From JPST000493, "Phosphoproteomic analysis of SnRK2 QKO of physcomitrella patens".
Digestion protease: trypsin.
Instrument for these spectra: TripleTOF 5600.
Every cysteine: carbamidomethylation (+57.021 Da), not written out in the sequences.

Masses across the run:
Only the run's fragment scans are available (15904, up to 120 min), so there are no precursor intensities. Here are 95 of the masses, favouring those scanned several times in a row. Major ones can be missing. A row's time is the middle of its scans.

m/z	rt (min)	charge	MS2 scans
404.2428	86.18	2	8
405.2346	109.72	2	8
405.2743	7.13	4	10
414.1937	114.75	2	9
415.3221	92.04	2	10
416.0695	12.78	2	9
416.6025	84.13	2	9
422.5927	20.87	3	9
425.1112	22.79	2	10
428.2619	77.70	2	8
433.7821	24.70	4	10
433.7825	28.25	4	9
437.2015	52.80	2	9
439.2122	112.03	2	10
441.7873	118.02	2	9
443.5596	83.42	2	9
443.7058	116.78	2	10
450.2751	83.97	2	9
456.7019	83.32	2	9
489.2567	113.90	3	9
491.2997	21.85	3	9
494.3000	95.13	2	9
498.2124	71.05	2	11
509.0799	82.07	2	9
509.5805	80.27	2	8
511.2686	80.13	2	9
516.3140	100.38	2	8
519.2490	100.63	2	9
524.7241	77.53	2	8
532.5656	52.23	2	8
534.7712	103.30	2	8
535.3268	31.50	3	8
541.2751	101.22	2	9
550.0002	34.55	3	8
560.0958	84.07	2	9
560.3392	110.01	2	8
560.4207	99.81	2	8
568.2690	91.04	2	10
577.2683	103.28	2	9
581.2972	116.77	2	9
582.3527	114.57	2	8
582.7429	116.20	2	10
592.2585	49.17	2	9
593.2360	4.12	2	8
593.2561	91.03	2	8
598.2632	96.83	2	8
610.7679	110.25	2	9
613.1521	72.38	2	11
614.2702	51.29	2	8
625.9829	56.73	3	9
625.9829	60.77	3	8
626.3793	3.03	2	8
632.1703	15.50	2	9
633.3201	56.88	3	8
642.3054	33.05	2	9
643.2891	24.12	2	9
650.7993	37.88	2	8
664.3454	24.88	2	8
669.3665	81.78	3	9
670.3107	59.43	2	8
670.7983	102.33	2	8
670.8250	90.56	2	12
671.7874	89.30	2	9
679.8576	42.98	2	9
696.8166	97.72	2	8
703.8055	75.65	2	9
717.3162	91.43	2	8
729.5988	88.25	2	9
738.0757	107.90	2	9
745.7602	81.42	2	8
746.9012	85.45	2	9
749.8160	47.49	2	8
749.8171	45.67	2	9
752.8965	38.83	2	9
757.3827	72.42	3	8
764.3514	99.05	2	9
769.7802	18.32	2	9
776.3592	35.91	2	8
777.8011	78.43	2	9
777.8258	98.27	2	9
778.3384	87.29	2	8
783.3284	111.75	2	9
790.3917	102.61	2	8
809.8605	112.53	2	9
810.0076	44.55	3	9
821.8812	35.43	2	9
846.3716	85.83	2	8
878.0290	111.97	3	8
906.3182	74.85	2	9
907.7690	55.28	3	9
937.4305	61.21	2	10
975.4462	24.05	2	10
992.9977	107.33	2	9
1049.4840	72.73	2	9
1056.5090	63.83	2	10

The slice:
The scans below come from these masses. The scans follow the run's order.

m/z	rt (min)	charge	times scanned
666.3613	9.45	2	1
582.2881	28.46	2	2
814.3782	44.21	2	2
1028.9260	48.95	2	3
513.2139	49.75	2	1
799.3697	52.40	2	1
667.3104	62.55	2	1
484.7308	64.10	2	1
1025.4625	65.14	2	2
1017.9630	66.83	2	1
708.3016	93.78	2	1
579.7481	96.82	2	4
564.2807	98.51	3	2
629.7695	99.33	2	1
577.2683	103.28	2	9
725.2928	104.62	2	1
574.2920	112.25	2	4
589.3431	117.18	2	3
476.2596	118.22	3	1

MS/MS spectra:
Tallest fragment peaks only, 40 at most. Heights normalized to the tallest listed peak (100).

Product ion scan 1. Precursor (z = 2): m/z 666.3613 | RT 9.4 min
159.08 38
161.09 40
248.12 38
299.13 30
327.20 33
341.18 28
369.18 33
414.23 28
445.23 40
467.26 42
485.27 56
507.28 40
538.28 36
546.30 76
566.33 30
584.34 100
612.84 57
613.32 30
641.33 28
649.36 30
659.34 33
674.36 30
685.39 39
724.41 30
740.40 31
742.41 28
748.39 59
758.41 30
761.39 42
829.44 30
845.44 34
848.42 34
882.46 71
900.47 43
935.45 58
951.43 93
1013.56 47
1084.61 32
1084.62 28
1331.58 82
Assignments: 161.09 -> y2+ +AA, 248.12 -> y3+ +S, 748.39 -> y9+, 327.20 -> b3+ +VVQ, 414.23 -> b4+ +S, 485.27 -> b5+ +A, 584.34 -> b6+ +V, 685.39 -> b7+ +T, 742.41 -> b8+ +G, 829.44 -> b9+ +S, 900.47 -> b10+ +A, 1013.56 -> b11+ +I, 1084.61 -> b12+ +A, 467.26 -> b5-H2O+, 566.33 -> b6-H2O+, 724.41 -> b8-H2O+, 882.46 -> b10-H2O+, 159.08 -> int(SA)
Interpretation: VVQSAVTGSAIASAA
Confidence in the match: 99%
Alternative assignments: none

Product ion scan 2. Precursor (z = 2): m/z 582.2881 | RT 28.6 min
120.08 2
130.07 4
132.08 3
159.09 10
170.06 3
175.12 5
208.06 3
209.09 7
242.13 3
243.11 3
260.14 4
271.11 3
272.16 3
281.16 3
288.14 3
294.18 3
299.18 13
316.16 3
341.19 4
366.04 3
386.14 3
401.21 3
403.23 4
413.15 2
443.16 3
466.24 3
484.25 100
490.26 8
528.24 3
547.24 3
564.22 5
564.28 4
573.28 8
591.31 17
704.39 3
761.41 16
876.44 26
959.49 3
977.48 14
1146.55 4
Assignments: 175.12 -> y1+ +R, 403.23 -> y3+ +LD, 490.26 -> y4+ +S, 591.31 -> y5+ +T, 704.39 -> y6+ +L, 761.41 -> y7+ +G, 876.44 -> y8+ +D, 977.48 -> y9+ +T, 288.14 -> b2+ +WT, 573.28 -> b5+ +DGL, 959.49 -> y9-H2O+, 260.14 -> a2+, 159.09 -> immonium W
Interpretation: WTDGLTSLDR
Confidence in the match: 99%
Alternative assignments: none

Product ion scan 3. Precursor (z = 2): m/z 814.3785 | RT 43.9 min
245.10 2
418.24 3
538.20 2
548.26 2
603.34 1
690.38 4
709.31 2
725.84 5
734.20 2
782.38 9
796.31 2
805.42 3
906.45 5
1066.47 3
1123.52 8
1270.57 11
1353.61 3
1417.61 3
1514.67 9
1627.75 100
Assignments: 603.34 -> y5+, 690.38 -> y6+ +S, 805.42 -> y7+ +D, 906.45 -> y8+ +T, 1066.47 -> y9+ +C, 1123.52 -> y10+ +G, 1270.57 -> y11+ +F, 1417.61 -> y12+ +M(+15.99), 709.31 -> y12++, 1514.67 -> y13+ +P, 1353.61 -> y12-CH4SO+, 782.38 -> precursor-CH4SO++, 1627.75 -> precursor+
Interpretation: LPM(+15.99)FGCTDSSQ(+0.98)VLR
Confidence in the match: 95%
Alternative assignments: none

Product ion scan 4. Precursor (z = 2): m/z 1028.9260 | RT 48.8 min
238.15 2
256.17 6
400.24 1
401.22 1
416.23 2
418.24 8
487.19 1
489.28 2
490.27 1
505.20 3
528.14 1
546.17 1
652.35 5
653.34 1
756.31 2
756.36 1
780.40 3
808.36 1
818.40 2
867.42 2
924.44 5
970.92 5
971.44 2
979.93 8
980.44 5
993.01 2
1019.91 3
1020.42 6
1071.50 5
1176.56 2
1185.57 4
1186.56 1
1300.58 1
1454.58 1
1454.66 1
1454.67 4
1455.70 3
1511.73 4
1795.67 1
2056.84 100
Assignments: 489.28 -> y4+, 652.35 -> y5+ +Y, 780.40 -> y6+ +Q, 867.42 -> y7+ +S, 924.44 -> y8+ +G, 1185.57 -> y10+ +NF, 1300.58 -> y11+ +D, 1454.67 -> y13+ +PG, 546.17 -> b5+, 1795.67 -> b17+, 505.20 -> b6-H3PO4+, 979.93 -> precursor-H3PO4++, 1019.91 -> precursor-H2O++, 1020.42 -> precursor-NH3++, 2056.84 -> precursor+
Interpretation: YGS(+79.97)GTGPGDNFGSQYLNSR
Confidence in the match: 50%
Alternative assignments: YGSGT(+79.97)GPGDNFGSQYLNSR (confidence 50%)

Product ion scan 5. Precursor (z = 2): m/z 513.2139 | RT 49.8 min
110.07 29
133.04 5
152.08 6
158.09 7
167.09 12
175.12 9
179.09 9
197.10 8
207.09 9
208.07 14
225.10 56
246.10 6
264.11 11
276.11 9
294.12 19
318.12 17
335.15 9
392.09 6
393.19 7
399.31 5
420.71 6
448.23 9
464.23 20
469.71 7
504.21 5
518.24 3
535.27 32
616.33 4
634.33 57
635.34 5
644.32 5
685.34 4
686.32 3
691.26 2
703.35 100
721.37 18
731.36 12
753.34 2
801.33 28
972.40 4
Assignments: 175.12 -> y1+ +R, 335.15 -> y2+ +C, 448.23 -> y3+ +L, 535.27 -> y4+ +S, 634.33 -> y5+ +V, 801.33 -> y6+ +S(+79.97), 469.71 -> y7++ +H, 225.10 -> b2+ +SH, 392.09 -> b3+ +S(+79.97), 158.09 -> y1-NH3+, 318.12 -> y2-NH3+, 518.24 -> y4-NH3+, 616.33 -> y5-H2O+, 703.35 -> y6-H3PO4+, 420.71 -> y7-H3PO4++, 207.09 -> b2-H2O+, 294.12 -> b3-H3PO4+, 393.19 -> b4-H3PO4+, 753.34 -> b7-H3PO4+, 197.10 -> a2+, 464.23 -> precursor-H3PO4++, 504.21 -> precursor-H2O++, 110.07 -> immonium H, 133.04 -> immonium C(cam)
Interpretation: SHS(+79.97)VSLCR
Confidence in the match: 99%
Alternative assignments: none

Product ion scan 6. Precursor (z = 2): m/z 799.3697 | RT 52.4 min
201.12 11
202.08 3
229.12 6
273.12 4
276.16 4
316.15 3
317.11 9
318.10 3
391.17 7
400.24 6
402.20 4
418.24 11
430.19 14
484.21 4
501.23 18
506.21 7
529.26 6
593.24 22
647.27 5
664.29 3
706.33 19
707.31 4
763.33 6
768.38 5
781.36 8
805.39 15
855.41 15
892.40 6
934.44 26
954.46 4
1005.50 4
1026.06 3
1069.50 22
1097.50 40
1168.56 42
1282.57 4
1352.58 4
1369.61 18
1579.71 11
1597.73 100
Assignments: 276.16 -> y2+ +EK, 506.21 -> y4+ +DD, 593.24 -> y5+ +S, 706.33 -> y6+ +L, 805.39 -> y7+ +V, 934.44 -> y8+ +E, 1097.50 -> y9+ +Y, 1282.57 -> y11+ +NA, 1369.61 -> y12+ +S, 229.12 -> b2+ +DI, 316.15 -> b3+ +S, 430.19 -> b4+ +N, 501.23 -> b5+ +A, 664.29 -> b6+ +Y, 892.40 -> b8+ +EV, 1005.50 -> b9+ +L, 1352.58 -> y12-NH3+, 484.21 -> b5-NH3+, 647.27 -> b6-NH3+, 201.12 -> a2+, 402.20 -> a4+, 1597.73 -> precursor+, 273.12 -> int(SNA)
Interpretation: DISNAYEVLSDDEK
Confidence in the match: 90%
Alternative assignments: none

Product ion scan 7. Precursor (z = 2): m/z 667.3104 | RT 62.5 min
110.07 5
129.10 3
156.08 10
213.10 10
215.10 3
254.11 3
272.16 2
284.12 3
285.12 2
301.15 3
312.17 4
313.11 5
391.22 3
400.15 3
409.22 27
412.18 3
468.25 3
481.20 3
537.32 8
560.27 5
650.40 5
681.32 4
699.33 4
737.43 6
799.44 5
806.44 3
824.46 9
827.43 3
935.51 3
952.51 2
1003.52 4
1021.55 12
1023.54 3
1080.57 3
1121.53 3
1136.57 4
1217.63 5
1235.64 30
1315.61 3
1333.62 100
Assignments: 156.08 -> y1+ +H, 213.10 -> y2+ +G, 312.17 -> y3+ +V, 409.22 -> y4+ +P, 537.32 -> y5+ +K, 650.40 -> y6+ +L, 737.43 -> y7+ +S, 824.46 -> y8+ +S, 952.51 -> y9+ +Q, 560.27 -> y10++ +S(+79.97), 215.10 -> b2+ +VD, 1121.53 -> b10+, 806.44 -> y8-H2O+, 935.51 -> y9-NH3+, 468.25 -> y9-NH3++, 1021.55 -> y10-H3PO4+, 1136.57 -> y11-H3PO4+, 284.12 -> b3-H3PO4+, 412.18 -> b4-H3PO4+, 699.33 -> b7-H3PO4+, 827.43 -> b8-H3PO4+, 1023.54 -> b10-H3PO4+, 1080.57 -> b11-H3PO4+, 1333.62 -> precursor+, 110.07 -> immonium H
Interpretation: VDS(+79.97)QSSLKPVGH
Confidence in the match: 99%
Alternative assignments: none

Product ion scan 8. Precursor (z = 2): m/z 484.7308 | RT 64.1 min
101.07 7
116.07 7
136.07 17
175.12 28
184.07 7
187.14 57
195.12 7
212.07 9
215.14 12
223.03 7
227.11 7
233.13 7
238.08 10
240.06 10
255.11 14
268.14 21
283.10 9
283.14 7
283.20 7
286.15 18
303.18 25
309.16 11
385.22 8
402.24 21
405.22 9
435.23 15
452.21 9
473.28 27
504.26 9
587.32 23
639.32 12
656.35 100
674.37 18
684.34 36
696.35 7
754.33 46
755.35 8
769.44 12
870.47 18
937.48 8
Assignments: 175.12 -> y1+ +R, 303.18 -> y2+ +Q, 402.24 -> y3+ +V, 473.28 -> y4+ +A, 587.32 -> y5+ +N, 754.33 -> y6+ +S(+79.97), 215.14 -> b2+ +TI, 286.15 -> y2-NH3+, 385.22 -> y3-NH3+, 656.35 -> y6-H3PO4+, 769.44 -> y7-H3PO4+, 187.14 -> a2+, 101.07 -> immonium Q
Interpretation: TIS(+79.97)NAVQR
Confidence in the match: 99%
Alternative assignments: none

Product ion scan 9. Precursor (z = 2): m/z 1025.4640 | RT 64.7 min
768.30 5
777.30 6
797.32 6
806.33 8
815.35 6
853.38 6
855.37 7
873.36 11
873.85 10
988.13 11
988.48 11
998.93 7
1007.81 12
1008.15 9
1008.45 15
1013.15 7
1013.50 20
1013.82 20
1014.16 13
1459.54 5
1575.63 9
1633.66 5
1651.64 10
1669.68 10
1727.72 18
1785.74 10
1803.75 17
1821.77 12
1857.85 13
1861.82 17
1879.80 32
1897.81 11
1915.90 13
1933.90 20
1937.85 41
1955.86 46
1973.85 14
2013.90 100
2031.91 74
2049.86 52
Assignments: -
Interpretation: no confident match

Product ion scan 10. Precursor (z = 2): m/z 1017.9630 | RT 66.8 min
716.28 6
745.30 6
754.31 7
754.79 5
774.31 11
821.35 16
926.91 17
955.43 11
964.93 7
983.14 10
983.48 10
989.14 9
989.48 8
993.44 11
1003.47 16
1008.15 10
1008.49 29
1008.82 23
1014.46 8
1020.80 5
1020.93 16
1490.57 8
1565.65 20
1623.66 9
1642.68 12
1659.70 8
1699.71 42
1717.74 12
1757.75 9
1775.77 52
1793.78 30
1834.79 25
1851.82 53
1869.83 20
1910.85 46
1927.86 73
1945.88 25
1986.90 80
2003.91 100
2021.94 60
Assignments: -
Interpretation: no peptide assigned

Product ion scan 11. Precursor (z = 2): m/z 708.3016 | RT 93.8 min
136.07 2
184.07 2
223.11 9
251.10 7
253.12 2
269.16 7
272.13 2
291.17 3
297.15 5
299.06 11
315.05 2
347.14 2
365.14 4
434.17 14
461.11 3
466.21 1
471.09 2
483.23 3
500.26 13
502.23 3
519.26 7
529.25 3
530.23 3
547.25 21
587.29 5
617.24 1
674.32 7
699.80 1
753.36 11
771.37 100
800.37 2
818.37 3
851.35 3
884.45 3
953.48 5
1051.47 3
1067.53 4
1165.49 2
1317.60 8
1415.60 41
Assignments: 500.26 -> y4+, 587.29 -> y5+ +S, 674.32 -> y6+ +S, 771.37 -> y7+ +P, 884.45 -> y8+ +L, 1051.47 -> y9+ +S(+79.97), 1165.49 -> y10+ +N, 251.10 -> b2+ +SY, 365.14 -> b3+ +N, 272.13 -> y2-NH3+, 483.23 -> y4-NH3+, 753.36 -> y7-H2O+, 953.48 -> y9-H3PO4+, 1067.53 -> y10-H3PO4+, 347.14 -> b3-H2O+, 434.17 -> b4-H3PO4+, 547.25 -> b5-H3PO4+, 818.37 -> b8-H3PO4+, 223.11 -> a2+, 699.80 -> precursor-NH3++, 1415.60 -> precursor+, 136.07 -> immonium Y
Interpretation: SYNS(+79.97)LPSSPNNR
Confidence in the match: 99%
Alternative assignments: none

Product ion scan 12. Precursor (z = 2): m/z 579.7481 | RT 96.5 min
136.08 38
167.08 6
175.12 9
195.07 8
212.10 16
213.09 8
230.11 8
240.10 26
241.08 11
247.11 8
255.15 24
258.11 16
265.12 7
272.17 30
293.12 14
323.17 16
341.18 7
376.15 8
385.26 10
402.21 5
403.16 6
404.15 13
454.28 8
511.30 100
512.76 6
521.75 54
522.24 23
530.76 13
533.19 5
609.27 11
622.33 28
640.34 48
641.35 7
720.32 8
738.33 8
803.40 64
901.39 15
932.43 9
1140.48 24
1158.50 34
Assignments: 175.12 -> y1+ +R, 272.17 -> y2+ +P, 385.26 -> y3+ +L, 609.27 -> y5+ +GS(+79.97), 738.33 -> y6+ +E, 901.39 -> y7+ +Y, 258.11 -> b2+ +QE, 255.15 -> y2-NH3+, 454.28 -> y4-H3PO4+, 511.30 -> y5-H3PO4+, 640.34 -> y6-H3PO4+, 720.32 -> y6-H2O+, 803.40 -> y7-H3PO4+, 402.21 -> y7-H3PO4++, 932.43 -> y8-H3PO4+, 240.10 -> b2-H2O+, 241.08 -> b2-NH3+, 403.16 -> b3-H2O+, 404.15 -> b3-NH3+, 533.19 -> b4-NH3+, 230.11 -> a2+, 530.76 -> precursor-H3PO4++, 136.08 -> immonium Y
Interpretation: QEYEGS(+79.97)LPR
Confidence in the match: 90%
Alternative assignments: none

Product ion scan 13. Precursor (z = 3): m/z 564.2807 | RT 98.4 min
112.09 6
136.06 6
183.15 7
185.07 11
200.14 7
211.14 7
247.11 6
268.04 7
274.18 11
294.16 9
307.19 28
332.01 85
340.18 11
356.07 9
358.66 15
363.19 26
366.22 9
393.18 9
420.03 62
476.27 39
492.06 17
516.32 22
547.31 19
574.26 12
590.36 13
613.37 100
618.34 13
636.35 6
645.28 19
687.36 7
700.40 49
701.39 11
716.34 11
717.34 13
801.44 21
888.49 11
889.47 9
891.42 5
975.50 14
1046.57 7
Assignments: 274.18 -> y2+ +VR, 516.32 -> y4+ +LE, 613.37 -> y5+ +P, 307.19 -> y5++, 700.40 -> y6+ +S, 801.44 -> y7+ +T, 888.49 -> y8+ +S, 975.50 -> y9+ +S, 1046.57 -> y10+ +A, 294.16 -> b2+ +RH, 574.26 -> b4+ +S(+79.97)I, 645.28 -> b5+ +A, 358.66 -> b6++ +A, 363.19 -> b3-H3PO4+, 476.27 -> b4-H3PO4+, 547.31 -> b5-H3PO4+, 618.34 -> b6-H3PO4+, 183.15 -> int(PL-CO), 211.14 -> int(PL), 340.18 -> int(PLE)
Interpretation: RHS(+79.97)IAASSTSPLEVR
Confidence in the match: 99%
Alternative assignments: none

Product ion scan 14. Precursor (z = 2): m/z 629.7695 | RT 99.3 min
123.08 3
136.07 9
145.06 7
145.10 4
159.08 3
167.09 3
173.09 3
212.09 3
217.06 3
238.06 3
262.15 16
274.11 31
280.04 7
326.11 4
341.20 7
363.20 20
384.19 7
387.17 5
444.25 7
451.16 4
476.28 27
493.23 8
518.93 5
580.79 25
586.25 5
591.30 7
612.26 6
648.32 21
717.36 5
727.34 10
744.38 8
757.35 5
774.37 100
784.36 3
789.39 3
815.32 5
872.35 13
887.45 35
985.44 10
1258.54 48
Assignments: 262.15 -> y2+ +SR, 363.20 -> y3+ +T, 476.28 -> y4+ +L, 591.30 -> y5+ +D, 815.32 -> y7+ +S(+79.97)G, 872.35 -> y8+ +G, 985.44 -> y9+ +L, 493.23 -> y9++, 586.25 -> y11++ +GE, 274.11 -> b3+ +SGE, 717.36 -> y7-H3PO4+, 774.37 -> y8-H3PO4+, 887.45 -> y9-H3PO4+, 580.79 -> precursor-H3PO4++, 1258.54 -> precursor+
Interpretation: SGELGS(+79.97)GDLTSR
Confidence in the match: 99%
Alternative assignments: none

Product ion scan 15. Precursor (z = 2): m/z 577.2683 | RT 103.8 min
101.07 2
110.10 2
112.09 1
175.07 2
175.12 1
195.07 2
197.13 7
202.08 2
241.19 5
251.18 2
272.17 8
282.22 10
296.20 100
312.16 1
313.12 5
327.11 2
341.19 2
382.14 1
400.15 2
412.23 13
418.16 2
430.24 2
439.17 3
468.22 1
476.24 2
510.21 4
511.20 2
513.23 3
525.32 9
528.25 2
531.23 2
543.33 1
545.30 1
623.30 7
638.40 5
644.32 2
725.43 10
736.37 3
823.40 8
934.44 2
Assignments: 175.12 -> y1+ +R, 272.17 -> y2+ +P, 439.17 -> y3+ +S(+79.97), 510.21 -> y4+ +A, 623.30 -> y5+ +L, 736.37 -> y6+ +L, 823.40 -> y7+ +S, 476.24 -> y8++ +Q, 418.16 -> b4+, 531.23 -> b5+ +L, 644.32 -> b6+ +L, 341.19 -> y3-H3PO4+, 412.23 -> y4-H3PO4+, 525.32 -> y5-H3PO4+, 638.40 -> y6-H3PO4+, 725.43 -> y7-H3PO4+, 934.44 -> y8-NH3+, 313.12 -> b3-H2O+, 400.15 -> b4-H2O+, 513.23 -> b5-H2O+, 175.07 -> a2+, 101.07 -> immonium Q
Interpretation: DSQSLLAS(+79.97)PR
Confidence in the match: 99%
Alternative assignments: none

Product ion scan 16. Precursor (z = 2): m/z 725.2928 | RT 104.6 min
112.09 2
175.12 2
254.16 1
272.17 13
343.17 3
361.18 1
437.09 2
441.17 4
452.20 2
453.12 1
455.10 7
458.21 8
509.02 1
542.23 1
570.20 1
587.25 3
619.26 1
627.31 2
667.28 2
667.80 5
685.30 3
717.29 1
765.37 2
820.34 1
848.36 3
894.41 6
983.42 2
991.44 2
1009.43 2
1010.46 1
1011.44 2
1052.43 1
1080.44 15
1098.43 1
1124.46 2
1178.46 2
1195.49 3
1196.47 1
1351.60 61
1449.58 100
Assignments: 175.12 -> y1+ +R, 272.17 -> y2+ +P, 343.17 -> b3+ +RAD, 458.21 -> b4+ +D, 587.25 -> b5+ +E, 848.36 -> b7+ +FN, 1011.44 -> b8+ +Y, 765.37 -> y6-H3PO4+, 894.41 -> y7-H3PO4+, 1009.43 -> y8-H3PO4+, 1124.46 -> y9-H3PO4+, 1195.49 -> y10-H3PO4+, 441.17 -> b4-NH3+, 717.29 -> b6-NH3+, 1080.44 -> b9-H3PO4+, 1449.58 -> precursor+
Interpretation: RADDEFNYS(+79.97)PR
Confidence in the match: 99%
Alternative assignments: none

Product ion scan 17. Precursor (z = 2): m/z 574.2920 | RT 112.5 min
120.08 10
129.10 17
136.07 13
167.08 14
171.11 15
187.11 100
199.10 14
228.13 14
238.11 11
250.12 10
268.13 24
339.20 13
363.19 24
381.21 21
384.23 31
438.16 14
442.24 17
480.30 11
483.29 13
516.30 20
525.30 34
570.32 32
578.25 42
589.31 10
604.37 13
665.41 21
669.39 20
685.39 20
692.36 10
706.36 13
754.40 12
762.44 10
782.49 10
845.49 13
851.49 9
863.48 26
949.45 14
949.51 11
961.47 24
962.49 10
Assignments: 187.11 -> y2+ +PA, 442.24 -> y5+ +PSA, 570.32 -> y6+ +K, 669.39 -> y7+ +V, 782.49 -> y8+ +L, 578.25 -> b5+, 706.36 -> b6+ +K, 961.47 -> b9+ +PSA, 851.49 -> y9-H3PO4+, 268.13 -> b3-H3PO4+, 381.21 -> b4-H3PO4+, 863.48 -> b9-H3PO4+, 171.11 -> a2+, 525.30 -> precursor-H3PO4++
Interpretation: TPS(+79.97)LVKPSAPA
Confidence in the match: 70%
Alternative assignments: T(+79.97)PSLVKPSAPA (confidence 25%)

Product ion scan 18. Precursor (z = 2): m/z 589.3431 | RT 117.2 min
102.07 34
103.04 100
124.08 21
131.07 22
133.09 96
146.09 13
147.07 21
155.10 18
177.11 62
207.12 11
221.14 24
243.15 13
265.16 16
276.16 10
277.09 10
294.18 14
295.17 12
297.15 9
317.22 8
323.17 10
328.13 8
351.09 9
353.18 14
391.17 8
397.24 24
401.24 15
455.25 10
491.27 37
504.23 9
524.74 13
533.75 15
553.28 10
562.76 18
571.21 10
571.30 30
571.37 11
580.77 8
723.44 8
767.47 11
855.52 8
Assignments: -
Interpretation: unknown

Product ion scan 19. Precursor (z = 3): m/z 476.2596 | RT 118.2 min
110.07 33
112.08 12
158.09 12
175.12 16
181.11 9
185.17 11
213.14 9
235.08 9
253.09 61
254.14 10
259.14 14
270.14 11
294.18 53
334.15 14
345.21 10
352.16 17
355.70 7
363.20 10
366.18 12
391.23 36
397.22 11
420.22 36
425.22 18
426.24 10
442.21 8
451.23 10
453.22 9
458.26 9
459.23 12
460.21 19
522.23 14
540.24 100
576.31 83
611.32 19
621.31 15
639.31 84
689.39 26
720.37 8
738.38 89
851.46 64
Assignments: 175.12 -> y1+ +R, 363.20 -> y3+ +ST, 420.22 -> y4+ +G, 576.31 -> y6+ +VG, 689.39 -> y7+ +L, 345.21 -> y7++, 425.22 -> b4+, 540.24 -> b5+ +D, 639.31 -> b6+ +V, 738.38 -> b7+ +V, 851.46 -> b8+ +L, 426.24 -> b8++, 158.09 -> y1-NH3+, 259.14 -> y2-NH3+, 459.23 -> y5-H2O+, 460.21 -> y5-NH3+, 522.23 -> b5-H2O+, 621.31 -> b6-H2O+, 720.37 -> b7-H2O+, 397.22 -> a4+, 611.32 -> a6+, 253.09 -> int(HD), 352.16 -> int(VHD), 451.23 -> int(VHDV), 110.07 -> immonium H
Interpretation: STVHDVVLVGGSTR
Confidence in the match: 75%
Alternative assignments: SSIHDVVLVGGSTR (confidence 15%)

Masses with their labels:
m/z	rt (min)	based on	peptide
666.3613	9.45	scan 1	VVQSAVTGSAIASAA
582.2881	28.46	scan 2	WTDGLTSLDR
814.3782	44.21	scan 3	LPM(+15.99)FGCTDSSQ(+0.98)VLR
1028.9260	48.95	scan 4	YGS(+79.97)GTGPGDNFGSQYLNSR (site uncertain)
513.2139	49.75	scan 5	SHS(+79.97)VSLCR
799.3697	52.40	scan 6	DISNAYEVLSDDEK
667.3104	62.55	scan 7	VDS(+79.97)QSSLKPVGH
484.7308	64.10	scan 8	TIS(+79.97)NAVQR
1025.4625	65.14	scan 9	unknown
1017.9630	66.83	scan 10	unknown
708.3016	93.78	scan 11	SYNS(+79.97)LPSSPNNR
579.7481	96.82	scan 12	QEYEGS(+79.97)LPR
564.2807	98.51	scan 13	RHS(+79.97)IAASSTSPLEVR
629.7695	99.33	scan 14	SGELGS(+79.97)GDLTSR
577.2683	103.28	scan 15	DSQSLLAS(+79.97)PR
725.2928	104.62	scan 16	RADDEFNYS(+79.97)PR
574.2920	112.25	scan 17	TPS(+79.97)LVKPSAPA (site uncertain)
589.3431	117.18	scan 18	unknown
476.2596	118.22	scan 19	STVHDVVLVGGSTR (uncertain)